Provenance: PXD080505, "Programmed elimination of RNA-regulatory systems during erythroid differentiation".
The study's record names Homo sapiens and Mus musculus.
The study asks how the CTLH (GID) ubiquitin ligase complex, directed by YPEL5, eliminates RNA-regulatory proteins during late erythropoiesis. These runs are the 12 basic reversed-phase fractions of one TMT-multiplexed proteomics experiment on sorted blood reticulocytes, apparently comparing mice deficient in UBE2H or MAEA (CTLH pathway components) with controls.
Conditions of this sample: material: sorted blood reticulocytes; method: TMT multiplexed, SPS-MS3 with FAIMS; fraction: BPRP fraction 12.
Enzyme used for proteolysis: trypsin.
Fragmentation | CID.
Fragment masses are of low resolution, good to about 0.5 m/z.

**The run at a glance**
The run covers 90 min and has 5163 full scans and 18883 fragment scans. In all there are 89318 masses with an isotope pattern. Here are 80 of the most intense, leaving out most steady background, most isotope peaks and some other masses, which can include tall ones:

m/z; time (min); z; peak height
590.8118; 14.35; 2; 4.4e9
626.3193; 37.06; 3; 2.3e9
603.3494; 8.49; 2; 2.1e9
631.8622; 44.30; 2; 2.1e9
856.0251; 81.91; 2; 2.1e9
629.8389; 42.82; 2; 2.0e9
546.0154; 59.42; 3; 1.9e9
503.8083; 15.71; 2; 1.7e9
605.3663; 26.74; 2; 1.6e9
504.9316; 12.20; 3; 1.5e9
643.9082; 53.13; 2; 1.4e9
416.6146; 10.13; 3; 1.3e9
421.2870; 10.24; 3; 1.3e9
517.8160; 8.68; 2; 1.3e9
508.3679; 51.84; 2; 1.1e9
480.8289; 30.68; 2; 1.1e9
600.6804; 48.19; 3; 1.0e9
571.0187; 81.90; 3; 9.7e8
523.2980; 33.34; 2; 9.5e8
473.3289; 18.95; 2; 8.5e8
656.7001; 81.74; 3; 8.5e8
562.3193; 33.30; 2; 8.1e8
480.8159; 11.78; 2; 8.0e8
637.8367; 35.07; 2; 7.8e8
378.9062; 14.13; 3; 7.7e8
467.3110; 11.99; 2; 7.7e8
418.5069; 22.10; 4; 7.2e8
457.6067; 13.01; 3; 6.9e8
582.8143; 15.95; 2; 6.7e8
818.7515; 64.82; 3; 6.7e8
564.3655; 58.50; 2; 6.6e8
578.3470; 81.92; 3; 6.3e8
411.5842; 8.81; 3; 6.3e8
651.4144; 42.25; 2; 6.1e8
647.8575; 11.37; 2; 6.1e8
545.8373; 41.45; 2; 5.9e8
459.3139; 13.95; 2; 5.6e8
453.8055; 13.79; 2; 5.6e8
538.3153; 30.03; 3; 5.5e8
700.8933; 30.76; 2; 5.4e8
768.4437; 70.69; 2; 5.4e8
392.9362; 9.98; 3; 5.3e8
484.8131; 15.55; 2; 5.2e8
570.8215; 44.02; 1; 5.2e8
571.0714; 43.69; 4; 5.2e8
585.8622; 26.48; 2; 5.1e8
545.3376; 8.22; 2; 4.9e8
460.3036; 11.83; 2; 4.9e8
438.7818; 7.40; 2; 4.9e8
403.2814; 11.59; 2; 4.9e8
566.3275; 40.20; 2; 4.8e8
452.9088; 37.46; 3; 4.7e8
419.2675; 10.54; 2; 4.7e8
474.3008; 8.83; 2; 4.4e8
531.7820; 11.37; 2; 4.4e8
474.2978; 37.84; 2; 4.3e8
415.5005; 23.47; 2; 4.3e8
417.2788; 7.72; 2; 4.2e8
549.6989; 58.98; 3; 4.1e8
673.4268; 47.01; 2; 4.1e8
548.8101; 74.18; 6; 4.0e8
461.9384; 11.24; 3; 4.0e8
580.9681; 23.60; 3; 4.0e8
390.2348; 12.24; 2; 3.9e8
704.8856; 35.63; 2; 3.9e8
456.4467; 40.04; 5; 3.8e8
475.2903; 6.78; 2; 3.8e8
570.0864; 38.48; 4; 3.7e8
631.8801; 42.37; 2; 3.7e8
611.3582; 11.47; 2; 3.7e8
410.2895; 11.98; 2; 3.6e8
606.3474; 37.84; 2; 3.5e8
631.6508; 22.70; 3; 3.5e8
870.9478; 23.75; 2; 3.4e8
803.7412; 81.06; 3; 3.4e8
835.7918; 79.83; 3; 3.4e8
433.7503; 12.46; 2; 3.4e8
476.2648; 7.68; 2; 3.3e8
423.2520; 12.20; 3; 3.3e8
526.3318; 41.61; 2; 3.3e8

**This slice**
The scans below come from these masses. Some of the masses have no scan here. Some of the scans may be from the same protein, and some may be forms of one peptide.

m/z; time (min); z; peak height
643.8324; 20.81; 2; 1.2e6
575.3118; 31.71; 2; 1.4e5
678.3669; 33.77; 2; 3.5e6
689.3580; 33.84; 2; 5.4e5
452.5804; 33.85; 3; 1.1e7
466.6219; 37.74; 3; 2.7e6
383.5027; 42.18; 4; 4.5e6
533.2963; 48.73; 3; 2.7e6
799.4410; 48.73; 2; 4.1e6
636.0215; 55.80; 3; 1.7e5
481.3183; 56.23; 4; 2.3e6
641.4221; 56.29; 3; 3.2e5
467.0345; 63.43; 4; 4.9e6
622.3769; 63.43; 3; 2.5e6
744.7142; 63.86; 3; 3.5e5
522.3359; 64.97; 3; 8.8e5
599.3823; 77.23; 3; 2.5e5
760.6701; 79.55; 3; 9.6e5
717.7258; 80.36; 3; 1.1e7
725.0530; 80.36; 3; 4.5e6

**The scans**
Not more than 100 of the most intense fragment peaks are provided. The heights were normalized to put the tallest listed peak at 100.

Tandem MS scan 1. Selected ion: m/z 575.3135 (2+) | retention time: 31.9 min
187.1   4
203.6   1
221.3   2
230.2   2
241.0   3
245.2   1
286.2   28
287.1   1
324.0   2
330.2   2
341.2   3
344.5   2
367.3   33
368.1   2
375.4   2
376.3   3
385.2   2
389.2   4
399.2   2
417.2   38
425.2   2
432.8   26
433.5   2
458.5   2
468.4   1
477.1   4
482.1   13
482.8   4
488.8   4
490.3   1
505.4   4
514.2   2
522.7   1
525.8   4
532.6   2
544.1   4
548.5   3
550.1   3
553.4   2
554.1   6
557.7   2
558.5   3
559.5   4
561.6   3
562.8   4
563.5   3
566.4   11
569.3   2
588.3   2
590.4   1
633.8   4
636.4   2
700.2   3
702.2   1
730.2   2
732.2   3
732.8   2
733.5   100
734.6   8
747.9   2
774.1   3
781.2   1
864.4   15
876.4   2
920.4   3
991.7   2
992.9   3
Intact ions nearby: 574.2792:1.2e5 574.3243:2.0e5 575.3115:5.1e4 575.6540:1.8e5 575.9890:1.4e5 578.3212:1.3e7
Top candidate: SVVMPMEK[TMT6plex] (prob. 99%)
Source protein: Rab GTPase-binding effector protein 1 (Rabep1, O35551)
Peak identities: [(187.1, "b2"), (286.2, "b3"), (367.3, "y4²⁺"), (376.3, "y1"), (389.2, "a4"), (417.2, "b4"), (432.8, "y5²⁺"), (482.1, "y6²⁺"), (505.4, "y2"), (566.4, "p-H2O²⁺"), (636.4, "y3"), (733.5, "y4"), (734.6, "y4 13C"), (864.4, "y5")]

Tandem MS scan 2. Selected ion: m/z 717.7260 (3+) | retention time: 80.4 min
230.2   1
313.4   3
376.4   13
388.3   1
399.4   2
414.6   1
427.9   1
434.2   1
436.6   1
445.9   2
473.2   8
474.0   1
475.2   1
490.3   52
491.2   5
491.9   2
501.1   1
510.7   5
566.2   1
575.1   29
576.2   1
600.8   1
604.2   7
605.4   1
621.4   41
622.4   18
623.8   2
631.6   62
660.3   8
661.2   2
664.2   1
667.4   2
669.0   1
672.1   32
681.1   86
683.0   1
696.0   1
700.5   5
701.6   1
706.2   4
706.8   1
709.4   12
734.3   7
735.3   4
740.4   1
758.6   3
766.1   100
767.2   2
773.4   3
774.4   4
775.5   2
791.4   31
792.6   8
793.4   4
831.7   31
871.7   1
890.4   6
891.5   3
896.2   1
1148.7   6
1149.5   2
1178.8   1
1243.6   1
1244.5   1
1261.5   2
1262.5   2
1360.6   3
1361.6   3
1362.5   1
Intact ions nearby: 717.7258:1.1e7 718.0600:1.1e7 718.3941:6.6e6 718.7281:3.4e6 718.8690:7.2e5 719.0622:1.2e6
Top candidate: [TMT6plex]-SETITEEELVGLMNK[TMT6plex] (prob. 99%)
Source protein: Carbonyl reductase [NADPH] 1 (Cbr1, P48758)
Peak identities: [(376.4, "y1"), (473.2, "y2-NH3"), (490.3, "y2"), (491.2, "y2 13C"), (575.1, "b8²⁺"), (621.4, "y3"), (622.4, "y3 13C"), (631.6, "y9²⁺ or b9²⁺"), (660.3, "b4"), (661.2, "b4 13C"), (672.1, "b10-H2O²⁺"), (681.1, "b10²⁺"), (700.5, "b11-H2O²⁺"), (709.4, "b11²⁺"), (734.3, "y4"), (735.3, "y4 13C"), (766.1, "b12²⁺"), (773.4, "y5-H2O"), (774.4, "y5-NH3"), (775.5, "y5-NH3 13C"), (791.4, "y5"), (792.6, "y5 13C"), (831.7, "b13²⁺"), (1148.7, "b8"), (1149.5, "b8 13C"), (1360.6, "b10"), (1361.6, "b10 13C")]

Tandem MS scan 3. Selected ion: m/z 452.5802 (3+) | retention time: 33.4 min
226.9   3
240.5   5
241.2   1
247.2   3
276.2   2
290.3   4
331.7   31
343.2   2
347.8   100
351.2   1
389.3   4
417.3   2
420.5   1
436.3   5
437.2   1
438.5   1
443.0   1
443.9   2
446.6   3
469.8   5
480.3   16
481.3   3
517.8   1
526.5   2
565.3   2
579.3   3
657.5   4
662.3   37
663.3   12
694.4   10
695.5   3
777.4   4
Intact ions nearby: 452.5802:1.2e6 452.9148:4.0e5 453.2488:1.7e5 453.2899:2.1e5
Top candidate: [TMT6plex]-LHVDPENFR (prob. 99%)
Source protein: Hemoglobin subunit beta-1 (Hbb-b1, P02088) (or a close relative)
Peak identities: [(290.3, "b3²⁺"), (331.7, "y5²⁺"), (343.2, "b1"), (347.8, "b4²⁺"), (389.3, "y6²⁺"), (436.3, "y3"), (437.2, "y3 13C"), (446.6, "p-H2O³⁺"), (480.3, "b2"), (481.3, "b2 13C"), (579.3, "b3"), (662.3, "y5"), (663.3, "y5 13C"), (694.4, "b4"), (695.5, "b4 13C"), (777.4, "y6")]

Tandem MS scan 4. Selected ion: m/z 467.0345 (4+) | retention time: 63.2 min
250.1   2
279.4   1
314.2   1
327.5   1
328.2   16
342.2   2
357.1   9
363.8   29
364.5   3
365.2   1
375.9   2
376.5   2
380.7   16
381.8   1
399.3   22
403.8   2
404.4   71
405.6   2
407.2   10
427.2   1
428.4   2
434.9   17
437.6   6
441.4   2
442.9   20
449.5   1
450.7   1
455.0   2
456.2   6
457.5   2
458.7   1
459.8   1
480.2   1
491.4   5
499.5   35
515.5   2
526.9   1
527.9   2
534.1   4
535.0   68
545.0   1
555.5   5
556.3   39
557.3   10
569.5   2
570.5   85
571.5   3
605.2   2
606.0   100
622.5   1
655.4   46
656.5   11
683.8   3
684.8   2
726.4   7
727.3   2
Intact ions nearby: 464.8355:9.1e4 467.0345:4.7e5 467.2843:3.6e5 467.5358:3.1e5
Top candidate: [TMT6plex]-VVAGVAAALAHK[TMT6plex]YH (prob. 99%)
Source protein: a variant or close relative of Hemoglobin subunit beta-1 (Hbb-b1, P02088)
Peak identities: [(328.2, "b5²⁺"), (357.1, "y7³⁺"), (363.8, "b6²⁺"), (380.7, "y8³⁺"), (399.3, "b7²⁺"), (404.4, "y9³⁺"), (407.2, "y4²⁺"), (428.4, "b2"), (434.9, "b8²⁺"), (442.9, "y5²⁺"), (491.4, "b9²⁺"), (499.5, "b3 or y6²⁺"), (535.0, "y7²⁺"), (556.3, "b4"), (557.3, "b4 13C"), (570.5, "y8²⁺"), (606.0, "y9²⁺"), (655.4, "b5 or y10²⁺"), (683.8, "y11²⁺"), (726.4, "b6"), (727.3, "b6 13C")]

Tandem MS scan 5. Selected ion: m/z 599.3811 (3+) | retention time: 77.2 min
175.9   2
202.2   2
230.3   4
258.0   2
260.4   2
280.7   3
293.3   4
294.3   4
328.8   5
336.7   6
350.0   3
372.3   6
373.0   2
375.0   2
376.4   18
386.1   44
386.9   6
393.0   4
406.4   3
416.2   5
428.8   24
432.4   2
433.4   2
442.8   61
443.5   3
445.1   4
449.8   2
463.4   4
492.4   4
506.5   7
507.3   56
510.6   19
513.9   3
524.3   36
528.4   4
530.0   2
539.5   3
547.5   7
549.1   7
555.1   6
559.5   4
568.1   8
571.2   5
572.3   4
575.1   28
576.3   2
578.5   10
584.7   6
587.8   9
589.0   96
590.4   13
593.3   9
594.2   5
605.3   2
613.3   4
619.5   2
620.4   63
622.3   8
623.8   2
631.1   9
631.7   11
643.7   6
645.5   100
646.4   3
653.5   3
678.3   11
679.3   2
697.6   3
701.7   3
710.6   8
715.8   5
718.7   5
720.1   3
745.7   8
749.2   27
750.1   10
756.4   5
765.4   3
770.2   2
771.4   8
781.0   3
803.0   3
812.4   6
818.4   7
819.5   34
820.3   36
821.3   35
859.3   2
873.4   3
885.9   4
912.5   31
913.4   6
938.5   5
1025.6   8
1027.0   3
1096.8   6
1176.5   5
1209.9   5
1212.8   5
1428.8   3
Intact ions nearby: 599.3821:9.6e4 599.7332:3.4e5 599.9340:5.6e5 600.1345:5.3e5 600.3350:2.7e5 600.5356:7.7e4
Top candidate: [TMT6plex]-K[TMT6plex]IALYELMK[TMT6plex] (prob. 99%)
Source protein: CLIP-associating protein 2 (Clasp2, Q8BRT1)
Peak identities: [(376.4, "y1"), (386.1, "b3²⁺"), (442.8, "b4²⁺"), (507.3, "y2"), (524.3, "b5²⁺"), (559.5, "a1"), (589.0, "b6²⁺"), (620.4, "y3"), (645.5, "b7²⁺"), (749.2, "y4"), (750.1, "y4 13C"), (771.4, "b3"), (912.5, "y5"), (913.4, "y5 13C"), (1025.6, "y6"), (1096.8, "y7")]

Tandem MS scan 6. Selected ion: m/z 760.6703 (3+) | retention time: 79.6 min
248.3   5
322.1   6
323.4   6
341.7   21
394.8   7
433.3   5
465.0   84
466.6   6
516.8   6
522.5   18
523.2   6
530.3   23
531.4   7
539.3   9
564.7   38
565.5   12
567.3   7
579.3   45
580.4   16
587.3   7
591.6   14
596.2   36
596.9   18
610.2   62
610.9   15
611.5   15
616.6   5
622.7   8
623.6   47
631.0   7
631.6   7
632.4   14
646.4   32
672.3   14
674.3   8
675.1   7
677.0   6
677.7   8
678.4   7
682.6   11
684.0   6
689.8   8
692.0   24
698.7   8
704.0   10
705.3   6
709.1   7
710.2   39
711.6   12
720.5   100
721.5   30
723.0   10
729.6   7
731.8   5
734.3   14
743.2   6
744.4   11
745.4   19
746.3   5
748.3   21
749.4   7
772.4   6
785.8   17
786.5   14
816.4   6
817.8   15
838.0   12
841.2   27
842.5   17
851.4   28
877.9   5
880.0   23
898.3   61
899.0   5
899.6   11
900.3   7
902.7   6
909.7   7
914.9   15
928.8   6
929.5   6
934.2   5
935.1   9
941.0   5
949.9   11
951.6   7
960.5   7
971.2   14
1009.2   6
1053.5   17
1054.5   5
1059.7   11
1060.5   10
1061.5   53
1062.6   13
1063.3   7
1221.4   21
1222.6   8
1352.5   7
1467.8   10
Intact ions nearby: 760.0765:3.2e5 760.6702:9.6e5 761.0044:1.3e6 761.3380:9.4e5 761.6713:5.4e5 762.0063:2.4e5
Top candidate: [TMT6plex]-VTHDMDMC[Carbamidomethyl]YGMMGSLFR (prob. 99%)
Source protein: Cytosolic purine 5'-nucleotidase (Nt5c2, Q3V1L4)
Peak identities: [(322.1, "y2"), (341.7, "b4²⁺"), (465.0, "b6²⁺"), (530.3, "b7²⁺"), (539.3, "a3"), (567.3, "b3"), (579.3, "y5"), (580.4, "y5 13C"), (610.2, "b8²⁺"), (611.5, "y10²⁺ or y15-H2O³⁺"), (692.0, "b9²⁺"), (710.2, "y6"), (720.5, "b10²⁺"), (734.3, "y12²⁺"), (785.8, "b11²⁺"), (841.2, "y7"), (851.4, "b12²⁺"), (880.0, "b13²⁺"), (898.3, "y8"), (1053.5, "b16²⁺"), (1061.5, "y9"), (1062.6, "y9 13C"), (1221.4, "y10"), (1352.5, "y11")]

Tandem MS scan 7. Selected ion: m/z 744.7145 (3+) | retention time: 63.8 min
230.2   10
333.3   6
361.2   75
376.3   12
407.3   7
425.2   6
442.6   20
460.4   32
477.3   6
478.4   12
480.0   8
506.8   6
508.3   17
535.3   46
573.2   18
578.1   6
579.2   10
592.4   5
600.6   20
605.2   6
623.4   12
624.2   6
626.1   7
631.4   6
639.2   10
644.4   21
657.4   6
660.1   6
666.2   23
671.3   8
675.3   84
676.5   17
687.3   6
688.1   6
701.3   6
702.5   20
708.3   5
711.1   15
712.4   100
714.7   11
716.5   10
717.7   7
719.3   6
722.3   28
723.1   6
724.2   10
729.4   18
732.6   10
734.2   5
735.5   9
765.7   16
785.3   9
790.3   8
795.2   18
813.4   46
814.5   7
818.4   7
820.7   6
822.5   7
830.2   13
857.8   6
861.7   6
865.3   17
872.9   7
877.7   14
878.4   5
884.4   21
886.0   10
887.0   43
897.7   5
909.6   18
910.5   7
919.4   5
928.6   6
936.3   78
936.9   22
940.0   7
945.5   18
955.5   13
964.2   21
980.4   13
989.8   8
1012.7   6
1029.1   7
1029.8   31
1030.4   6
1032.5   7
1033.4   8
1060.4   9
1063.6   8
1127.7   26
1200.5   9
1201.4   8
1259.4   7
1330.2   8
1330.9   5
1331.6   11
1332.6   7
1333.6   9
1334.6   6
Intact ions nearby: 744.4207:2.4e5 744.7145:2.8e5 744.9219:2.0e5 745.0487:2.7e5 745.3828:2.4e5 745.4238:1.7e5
Top candidate: [TMT6plex]-QLEAAAAAGGMSNEELVWR (prob. 99%)
Source protein: Tumor necrosis factor alpha-induced protein 2 (Tnfaip2, Q61333)
Peak identities: [(361.2, "y2"), (460.4, "y3"), (506.8, "b9²⁺"), (535.3, "b10²⁺"), (573.2, "y4"), (639.2, "y11²⁺"), (644.4, "b12²⁺"), (671.3, "b4"), (675.3, "y12²⁺"), (702.5, "y5"), (813.4, "b6"), (884.4, "b7"), (887.0, "b16²⁺"), (936.3, "b17²⁺"), (945.5, "y7"), (955.5, "b8"), (1012.7, "b9"), (1029.8, "b18²⁺"), (1032.5, "y8"), (1200.5, "b11"), (1201.4, "b11 13C"), (1331.6, "y12-NH3"), (1332.6, "y12-NH3 13C")]

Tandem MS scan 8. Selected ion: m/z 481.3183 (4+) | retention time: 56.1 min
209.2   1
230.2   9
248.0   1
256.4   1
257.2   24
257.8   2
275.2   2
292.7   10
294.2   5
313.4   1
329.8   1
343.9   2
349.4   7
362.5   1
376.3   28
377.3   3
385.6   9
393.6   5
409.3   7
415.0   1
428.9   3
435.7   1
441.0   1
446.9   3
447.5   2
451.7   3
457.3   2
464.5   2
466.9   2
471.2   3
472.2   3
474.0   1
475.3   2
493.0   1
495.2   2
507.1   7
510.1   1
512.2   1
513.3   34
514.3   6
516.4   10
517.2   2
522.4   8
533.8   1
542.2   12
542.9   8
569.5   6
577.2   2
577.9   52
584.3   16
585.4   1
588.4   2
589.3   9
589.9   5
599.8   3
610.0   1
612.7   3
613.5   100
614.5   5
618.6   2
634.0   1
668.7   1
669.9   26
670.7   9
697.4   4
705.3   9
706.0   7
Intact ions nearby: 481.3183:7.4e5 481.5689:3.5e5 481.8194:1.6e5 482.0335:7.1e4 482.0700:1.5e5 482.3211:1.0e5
Top candidate: [TMT6plex]-K[TMT6plex]VVAGVAAALAHK[TMT6plex] (prob. 99%)
Source protein: a variant or close relative of Hemoglobin subunit beta-1 (Hbb-b1, P02088)
Peak identities: [(257.2, "y2²⁺"), (292.7, "y3²⁺"), (376.3, "y1"), (377.3, "y1 13C"), (507.1, "b6²⁺"), (513.3, "y2"), (514.3, "y2 13C"), (516.4, "b12³⁺"), (542.2, "b7²⁺"), (577.9, "b8²⁺"), (584.3, "y3"), (585.4, "y3 13C"), (613.5, "b9²⁺"), (669.9, "b10²⁺"), (697.4, "y4"), (705.3, "b11²⁺")]

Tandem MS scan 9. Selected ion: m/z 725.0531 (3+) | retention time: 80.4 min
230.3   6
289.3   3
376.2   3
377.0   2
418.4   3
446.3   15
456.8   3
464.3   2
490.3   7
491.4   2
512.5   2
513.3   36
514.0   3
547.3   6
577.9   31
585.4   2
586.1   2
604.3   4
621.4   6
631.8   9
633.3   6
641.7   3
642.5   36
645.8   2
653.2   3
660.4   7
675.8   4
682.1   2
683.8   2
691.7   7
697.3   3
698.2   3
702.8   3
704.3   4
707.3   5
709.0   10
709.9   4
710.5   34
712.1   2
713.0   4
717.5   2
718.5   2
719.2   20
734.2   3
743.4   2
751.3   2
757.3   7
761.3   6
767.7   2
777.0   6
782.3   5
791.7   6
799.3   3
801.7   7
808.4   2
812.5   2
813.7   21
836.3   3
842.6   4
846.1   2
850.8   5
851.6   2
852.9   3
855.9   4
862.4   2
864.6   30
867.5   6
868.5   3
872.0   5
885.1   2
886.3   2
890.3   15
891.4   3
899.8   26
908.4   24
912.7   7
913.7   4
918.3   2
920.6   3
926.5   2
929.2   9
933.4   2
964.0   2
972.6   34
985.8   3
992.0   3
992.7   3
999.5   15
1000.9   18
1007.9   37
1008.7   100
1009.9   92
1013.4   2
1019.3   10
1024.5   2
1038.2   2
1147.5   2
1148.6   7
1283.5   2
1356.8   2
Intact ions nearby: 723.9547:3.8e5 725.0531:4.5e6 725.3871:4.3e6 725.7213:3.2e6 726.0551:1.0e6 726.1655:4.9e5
Top candidate: no reliable match

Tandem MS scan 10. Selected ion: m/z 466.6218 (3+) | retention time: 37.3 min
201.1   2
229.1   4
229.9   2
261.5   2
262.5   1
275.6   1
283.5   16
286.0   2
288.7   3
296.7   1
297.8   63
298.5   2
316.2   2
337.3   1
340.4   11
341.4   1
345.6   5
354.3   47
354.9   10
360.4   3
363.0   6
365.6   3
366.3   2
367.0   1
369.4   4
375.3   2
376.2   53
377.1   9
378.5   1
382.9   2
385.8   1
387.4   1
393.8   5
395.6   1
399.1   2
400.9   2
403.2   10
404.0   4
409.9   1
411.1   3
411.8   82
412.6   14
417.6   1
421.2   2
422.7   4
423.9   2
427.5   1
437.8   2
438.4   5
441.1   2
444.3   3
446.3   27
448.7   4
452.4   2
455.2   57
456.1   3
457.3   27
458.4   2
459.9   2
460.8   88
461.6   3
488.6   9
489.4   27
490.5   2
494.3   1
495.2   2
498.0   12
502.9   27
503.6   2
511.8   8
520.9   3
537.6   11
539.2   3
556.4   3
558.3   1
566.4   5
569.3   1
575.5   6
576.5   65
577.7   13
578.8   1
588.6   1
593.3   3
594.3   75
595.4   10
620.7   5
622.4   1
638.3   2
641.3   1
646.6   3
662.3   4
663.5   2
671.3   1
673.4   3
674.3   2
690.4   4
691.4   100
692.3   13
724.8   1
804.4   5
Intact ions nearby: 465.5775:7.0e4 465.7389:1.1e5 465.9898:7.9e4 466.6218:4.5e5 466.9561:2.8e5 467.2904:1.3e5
Top candidate: [TMT6plex]-LNHLDSLK[TMT6plex] (prob. 99%)
Source protein: Hemoglobin subunit beta-1 (Hbb-b1, P02088) (or a close relative)
Peak identities: [(297.8, "b3²⁺"), (354.3, "b4²⁺"), (376.2, "y1"), (377.1, "y1 13C"), (411.8, "b5²⁺"), (446.3, "b6-H2O²⁺"), (455.2, "b6²⁺"), (457.3, "b2"), (458.4, "b2 13C"), (460.8, "p-H2O³⁺"), (489.4, "y2"), (490.5, "y2 13C"), (502.9, "b7-H2O²⁺"), (511.8, "b7²⁺"), (566.4, "a3"), (576.5, "y3"), (577.7, "y3 13C"), (594.3, "b3"), (595.4, "b3 13C"), (691.4, "y4"), (692.3, "y4 13C")]

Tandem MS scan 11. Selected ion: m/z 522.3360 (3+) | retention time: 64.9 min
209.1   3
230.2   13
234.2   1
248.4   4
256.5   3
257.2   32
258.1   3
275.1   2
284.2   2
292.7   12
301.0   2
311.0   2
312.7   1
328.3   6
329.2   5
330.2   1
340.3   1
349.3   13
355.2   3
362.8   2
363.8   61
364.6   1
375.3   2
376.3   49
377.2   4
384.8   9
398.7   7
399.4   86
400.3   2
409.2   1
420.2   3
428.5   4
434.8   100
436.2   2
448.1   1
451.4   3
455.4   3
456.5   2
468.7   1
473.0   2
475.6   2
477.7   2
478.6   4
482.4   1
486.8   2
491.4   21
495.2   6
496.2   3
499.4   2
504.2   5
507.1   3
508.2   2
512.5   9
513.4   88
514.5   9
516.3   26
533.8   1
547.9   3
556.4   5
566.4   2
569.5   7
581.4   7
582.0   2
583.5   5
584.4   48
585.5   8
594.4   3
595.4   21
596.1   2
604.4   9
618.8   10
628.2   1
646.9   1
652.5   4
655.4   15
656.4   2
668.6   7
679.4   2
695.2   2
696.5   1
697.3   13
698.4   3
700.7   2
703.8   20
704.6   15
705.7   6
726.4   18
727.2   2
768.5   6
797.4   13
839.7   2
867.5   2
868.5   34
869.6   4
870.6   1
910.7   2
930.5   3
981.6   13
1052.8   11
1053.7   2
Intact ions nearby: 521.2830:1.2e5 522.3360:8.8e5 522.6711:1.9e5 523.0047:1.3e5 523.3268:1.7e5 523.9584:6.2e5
Against scan 4, the neutral mass is about 300.12 Da lighter. Recurring here: that scan's b4, b6, b6²⁺, b7²⁺, b8²⁺ and b9²⁺. Moved by the same mass, divided by the ion's charge: scan 4's y4²⁺ to 257.2 (y2²⁺ here), y5²⁺ to 292.7 (y3²⁺ here), y7²⁺ to 384.8 (y5²⁺ here).
Top candidate: [TMT6plex]-VVAGVAAALAHK[TMT6plex] (prob. 99%)
Source protein: a variant or close relative of Hemoglobin subunit beta-1 (Hbb-b1, P02088)
Peak identities: [(257.2, "y2²⁺"), (292.7, "y3²⁺"), (349.3, "y4²⁺"), (363.8, "b6²⁺"), (376.3, "y1"), (377.2, "y1 13C"), (384.8, "y5²⁺"), (399.4, "b7²⁺"), (434.8, "b8²⁺"), (491.4, "b9²⁺"), (495.2, "y2-H2O"), (496.2, "y2-H2O 13C"), (499.4, "b3"), (513.4, "y2"), (514.5, "y2 13C"), (516.3, "p-H2O³⁺"), (556.4, "b4"), (569.5, "y10²⁺"), (584.4, "y3"), (585.5, "y3 13C"), (595.4, "b11²⁺"), (618.8, "y11²⁺"), (655.4, "b5"), (656.4, "b5 13C"), (697.3, "y4"), (698.4, "y4 13C"), (726.4, "b6"), (727.2, "b6 13C"), (768.5, "y5"), (797.4, "b7"), (868.5, "b8"), (869.6, "b8 13C"), (910.7, "y7"), (981.6, "b9"), (1052.8, "b10"), (1053.7, "b10 13C")]

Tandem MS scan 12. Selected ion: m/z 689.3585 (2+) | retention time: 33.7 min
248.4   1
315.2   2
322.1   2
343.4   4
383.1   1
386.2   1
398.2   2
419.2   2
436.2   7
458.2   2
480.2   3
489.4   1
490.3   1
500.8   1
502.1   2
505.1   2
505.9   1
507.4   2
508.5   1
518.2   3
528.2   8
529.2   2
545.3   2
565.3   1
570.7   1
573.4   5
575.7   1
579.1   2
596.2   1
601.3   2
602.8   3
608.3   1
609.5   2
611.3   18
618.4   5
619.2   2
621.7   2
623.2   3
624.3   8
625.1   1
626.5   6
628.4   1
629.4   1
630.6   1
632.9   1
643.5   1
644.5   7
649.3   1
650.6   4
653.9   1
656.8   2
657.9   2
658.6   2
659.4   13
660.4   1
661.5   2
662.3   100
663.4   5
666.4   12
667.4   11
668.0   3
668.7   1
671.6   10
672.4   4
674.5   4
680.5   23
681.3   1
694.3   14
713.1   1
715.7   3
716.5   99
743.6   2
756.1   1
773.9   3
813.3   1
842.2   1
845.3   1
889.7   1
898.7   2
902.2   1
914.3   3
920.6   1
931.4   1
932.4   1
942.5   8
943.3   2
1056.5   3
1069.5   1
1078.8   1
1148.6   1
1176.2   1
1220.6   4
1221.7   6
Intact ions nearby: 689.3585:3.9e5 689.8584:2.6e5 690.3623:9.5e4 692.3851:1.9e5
Against scan 3, the neutral mass is about 21.98 Da heavier. The peaks in common include scan 3's b1, b2, y3 and y5. Shifted by that mass: scan 3's b4 to 716.5.
Top candidate: [TMT6plex]-LHVDPENFR with a sodium ion in place of a proton (+21.982 Da); the site is not settled (prob. 90%)
Source protein: Hemoglobin subunit beta-1 (Hbb-b1, P02088) (or a close relative)
Peak identities: [(315.2, "a1"), (343.4, "b1"), (436.2, "y3"), (480.2, "b2"), (518.2, "y8²⁺"), (662.3, "y5"), (663.4, "y5 13C"), (680.5, "p-H2O²⁺"), (716.5, "b4"), (942.5, "b6"), (1056.5, "b7")]

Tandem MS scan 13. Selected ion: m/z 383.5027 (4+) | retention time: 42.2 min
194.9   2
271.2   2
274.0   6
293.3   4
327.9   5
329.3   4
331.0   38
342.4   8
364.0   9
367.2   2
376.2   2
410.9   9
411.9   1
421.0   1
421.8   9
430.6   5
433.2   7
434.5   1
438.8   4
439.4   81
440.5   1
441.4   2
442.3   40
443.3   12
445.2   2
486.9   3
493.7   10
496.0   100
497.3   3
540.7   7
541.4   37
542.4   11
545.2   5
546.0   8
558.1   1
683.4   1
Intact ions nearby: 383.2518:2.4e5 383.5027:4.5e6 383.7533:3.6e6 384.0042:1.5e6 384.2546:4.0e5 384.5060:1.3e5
Top candidate: [TMT6plex]-VIVLGHHLGK[TMT6plex] (prob. 99%)
Source protein: Hemoglobin subunit beta-1 (Hbb-b1, P02088) (or a close relative)
Peak identities: [(329.3, "b1"), (331.0, "y7³⁺"), (342.4, "y4²⁺"), (364.0, "y8³⁺"), (410.9, "y5²⁺"), (433.2, "y2"), (439.4, "y6²⁺"), (442.3, "b2"), (443.3, "b2 13C"), (493.7, "b7²⁺"), (496.0, "y7²⁺"), (541.4, "b3"), (542.4, "b3 13C"), (545.2, "y8²⁺"), (683.4, "y4")]

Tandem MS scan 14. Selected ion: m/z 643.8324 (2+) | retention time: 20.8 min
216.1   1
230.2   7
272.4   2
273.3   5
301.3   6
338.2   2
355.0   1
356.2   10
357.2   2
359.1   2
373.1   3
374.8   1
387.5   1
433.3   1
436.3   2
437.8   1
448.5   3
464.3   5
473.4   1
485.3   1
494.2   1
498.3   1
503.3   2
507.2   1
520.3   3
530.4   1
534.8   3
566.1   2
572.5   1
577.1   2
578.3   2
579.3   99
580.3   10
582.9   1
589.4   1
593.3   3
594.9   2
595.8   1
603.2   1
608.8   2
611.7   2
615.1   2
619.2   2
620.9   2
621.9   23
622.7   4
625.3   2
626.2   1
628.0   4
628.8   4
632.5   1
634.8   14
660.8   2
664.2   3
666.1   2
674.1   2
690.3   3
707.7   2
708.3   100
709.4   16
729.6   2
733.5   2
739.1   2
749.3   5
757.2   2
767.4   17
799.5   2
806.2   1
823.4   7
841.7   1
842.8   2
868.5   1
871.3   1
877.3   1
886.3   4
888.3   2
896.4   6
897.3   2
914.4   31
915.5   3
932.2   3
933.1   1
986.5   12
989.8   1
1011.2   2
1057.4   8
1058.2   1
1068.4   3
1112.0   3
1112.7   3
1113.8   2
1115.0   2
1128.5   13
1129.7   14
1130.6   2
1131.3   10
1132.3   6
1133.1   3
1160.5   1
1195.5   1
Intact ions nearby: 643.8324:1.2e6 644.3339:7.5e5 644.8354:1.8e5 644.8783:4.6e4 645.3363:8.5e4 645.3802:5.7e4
Top candidate: [TMT6plex]-AYDSTFPTR (prob. 99%)
Source protein: Cytosolic purine 5'-nucleotidase (Nt5c2, Q3V1L4)
Peak identities: [(273.3, "a1"), (301.3, "b1"), (356.2, "y3-NH3"), (357.2, "y3-NH3 13C"), (373.1, "y3"), (436.3, "a2"), (464.3, "b2"), (520.3, "y4"), (579.3, "b3"), (580.3, "b3 13C"), (634.8, "p-H2O²⁺"), (690.3, "y6-H2O"), (708.3, "y6"), (709.4, "y6 13C"), (749.3, "b5-H2O"), (767.4, "b5"), (823.4, "y7"), (896.4, "b6-H2O"), (897.3, "b6-H2O 13C"), (914.4, "b6"), (915.5, "b6 13C"), (986.5, "y8")]

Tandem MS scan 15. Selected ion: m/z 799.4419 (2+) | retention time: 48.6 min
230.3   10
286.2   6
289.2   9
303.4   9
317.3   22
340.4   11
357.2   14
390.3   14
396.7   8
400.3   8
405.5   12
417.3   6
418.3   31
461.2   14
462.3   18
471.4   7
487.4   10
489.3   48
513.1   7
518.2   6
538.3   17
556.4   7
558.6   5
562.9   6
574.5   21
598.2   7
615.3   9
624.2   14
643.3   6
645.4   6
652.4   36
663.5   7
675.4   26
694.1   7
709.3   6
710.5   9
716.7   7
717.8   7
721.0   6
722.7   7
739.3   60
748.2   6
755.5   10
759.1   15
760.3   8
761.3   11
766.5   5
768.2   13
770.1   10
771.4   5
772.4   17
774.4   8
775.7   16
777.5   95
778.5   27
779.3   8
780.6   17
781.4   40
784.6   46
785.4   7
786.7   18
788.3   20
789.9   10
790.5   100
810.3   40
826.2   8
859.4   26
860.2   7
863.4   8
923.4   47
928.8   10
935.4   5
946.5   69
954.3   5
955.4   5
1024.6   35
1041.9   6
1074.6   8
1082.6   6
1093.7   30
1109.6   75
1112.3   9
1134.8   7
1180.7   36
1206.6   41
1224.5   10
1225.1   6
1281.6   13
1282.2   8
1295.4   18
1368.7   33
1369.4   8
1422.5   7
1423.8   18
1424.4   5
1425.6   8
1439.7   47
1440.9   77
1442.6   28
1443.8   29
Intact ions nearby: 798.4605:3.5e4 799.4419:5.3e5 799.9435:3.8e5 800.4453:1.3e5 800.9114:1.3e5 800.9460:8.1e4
Top candidate: [TMT6plex]-STAYSALTSIAQR (prob. 99%)
Source protein: Cytosolic Fe-S cluster assembly factor NUBP2 (Nubp2, Q9R061)
Peak identities: [(286.2, "y2-NH3"), (289.2, "a1"), (317.3, "b1"), (357.2, "y3-NH3"), (390.3, "a2"), (400.3, "b2-H2O"), (418.3, "b2"), (461.2, "a3"), (471.4, "b3-H2O"), (487.4, "y4"), (489.3, "b3"), (556.4, "y5-H2O"), (574.5, "y5"), (624.2, "a4"), (652.4, "b4"), (675.4, "y6"), (739.3, "b5"), (771.4, "y7-NH3"), (788.3, "y7"), (790.5, "p-H2O²⁺"), (810.3, "b6"), (859.4, "y8"), (923.4, "b7"), (946.5, "y9"), (1024.6, "b8"), (1109.6, "y10"), (1180.7, "y11"), (1206.6, "b10-H2O"), (1281.6, "y12"), (1423.8, "b12")]

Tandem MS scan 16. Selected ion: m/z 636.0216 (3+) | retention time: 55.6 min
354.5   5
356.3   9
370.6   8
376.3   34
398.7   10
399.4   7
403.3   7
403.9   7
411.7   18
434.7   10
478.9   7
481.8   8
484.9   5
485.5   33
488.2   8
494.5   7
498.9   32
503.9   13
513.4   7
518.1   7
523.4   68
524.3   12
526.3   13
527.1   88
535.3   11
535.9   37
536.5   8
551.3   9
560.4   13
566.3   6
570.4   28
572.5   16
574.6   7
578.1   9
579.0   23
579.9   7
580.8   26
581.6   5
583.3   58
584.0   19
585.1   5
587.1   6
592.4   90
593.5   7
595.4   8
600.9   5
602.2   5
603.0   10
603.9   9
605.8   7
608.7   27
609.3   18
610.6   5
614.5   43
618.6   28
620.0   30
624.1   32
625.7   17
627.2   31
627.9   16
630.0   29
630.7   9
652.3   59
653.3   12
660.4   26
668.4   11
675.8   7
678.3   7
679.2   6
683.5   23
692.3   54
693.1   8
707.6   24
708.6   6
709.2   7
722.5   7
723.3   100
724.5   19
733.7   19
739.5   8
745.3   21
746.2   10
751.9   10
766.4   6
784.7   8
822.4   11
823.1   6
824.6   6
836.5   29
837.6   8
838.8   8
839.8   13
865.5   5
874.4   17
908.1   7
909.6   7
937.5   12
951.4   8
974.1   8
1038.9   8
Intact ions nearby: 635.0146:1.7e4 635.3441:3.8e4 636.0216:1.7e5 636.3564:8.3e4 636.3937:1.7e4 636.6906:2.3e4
Top candidate: [TMT6plex]-ILNHDM[Oxidation]TLAEFK[TMT6plex] (prob. 99%)
Source protein: Heme A synthase COX15 (Cox15, Q8BJ03)
Peak identities: [(376.3, "y1"), (411.7, "b5²⁺"), (485.5, "b6²⁺"), (523.4, "y2"), (524.3, "y2 13C"), (535.9, "b7²⁺"), (570.4, "b3"), (583.3, "b8-H2O²⁺"), (592.4, "b8²⁺"), (627.9, "b9²⁺"), (652.3, "y3"), (653.3, "y3 13C"), (683.5, "b10-H2O²⁺"), (692.3, "b10²⁺"), (723.3, "y4"), (724.5, "y4 13C"), (836.5, "y5"), (837.6, "y5 13C")]

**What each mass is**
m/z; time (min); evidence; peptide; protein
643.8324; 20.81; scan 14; [TMT6plex]-AYDSTFPTR; Nt5c2
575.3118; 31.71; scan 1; SVVMPMEK[TMT6plex]; Rabep1
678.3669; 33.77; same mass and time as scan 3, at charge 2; [TMT6plex]-LHVDPENFR; Hbb-b1 (or a close relative)
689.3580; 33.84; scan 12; [TMT6plex]-LHVDPENFR and a sodium ion in place of a proton (+21.982 Da), position not fixed by the fragments; Hbb-b1 (or a close relative)
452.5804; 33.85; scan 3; [TMT6plex]-LHVDPENFR; Hbb-b1 (or a close relative)
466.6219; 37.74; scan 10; [TMT6plex]-LNHLDSLK[TMT6plex]; Hbb-b1 (or a close relative)
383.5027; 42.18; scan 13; [TMT6plex]-VIVLGHHLGK[TMT6plex]; Hbb-b1 (or a close relative)
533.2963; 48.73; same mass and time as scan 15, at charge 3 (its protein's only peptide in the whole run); [TMT6plex]-STAYSALTSIAQR; Nubp2 (rests on one peptide)
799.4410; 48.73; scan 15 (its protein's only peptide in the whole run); [TMT6plex]-STAYSALTSIAQR; Nubp2 (rests on one peptide)
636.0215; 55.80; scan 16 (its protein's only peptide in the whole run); [TMT6plex]-ILNHDM[Oxidation]TLAEFK[TMT6plex]; Cox15 (rests on one peptide)
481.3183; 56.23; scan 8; [TMT6plex]-K[TMT6plex]VVAGVAAALAHK[TMT6plex]; a variant or close relative of Hbb-b1
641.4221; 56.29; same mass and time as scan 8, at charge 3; [TMT6plex]-K[TMT6plex]VVAGVAAALAHK[TMT6plex]; a variant or close relative of Hbb-b1
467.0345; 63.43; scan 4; [TMT6plex]-VVAGVAAALAHK[TMT6plex]YH; a variant or close relative of Hbb-b1
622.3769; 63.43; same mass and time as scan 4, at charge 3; [TMT6plex]-VVAGVAAALAHK[TMT6plex]YH; a variant or close relative of Hbb-b1
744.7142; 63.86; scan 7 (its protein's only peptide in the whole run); [TMT6plex]-QLEAAAAAGGMSNEELVWR; Tnfaip2 (rests on one peptide)
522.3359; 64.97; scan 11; [TMT6plex]-VVAGVAAALAHK[TMT6plex]; a variant or close relative of Hbb-b1
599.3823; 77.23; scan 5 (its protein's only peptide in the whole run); [TMT6plex]-K[TMT6plex]IALYELMK[TMT6plex]; Clasp2 (rests on one peptide)
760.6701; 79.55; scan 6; [TMT6plex]-VTHDMDMC[Carbamidomethyl]YGMMGSLFR; Nt5c2
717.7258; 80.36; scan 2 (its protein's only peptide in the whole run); [TMT6plex]-SETITEEELVGLMNK[TMT6plex]; Cbr1 (rests on one peptide)
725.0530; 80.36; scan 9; unknown; -

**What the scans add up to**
- Scans 3, 4, 8, 10, 11, 12 and 13: 6 peptides of Hemoglobin subunit beta-1 (Hbb-b1, P02088) or of its close relatives.
- Scans 6 and 14: 2 peptides of Cytosolic purine 5'-nucleotidase (Nt5c2, Q3V1L4). These scans cover residues 90-98 and 426-442 of its 560 residues.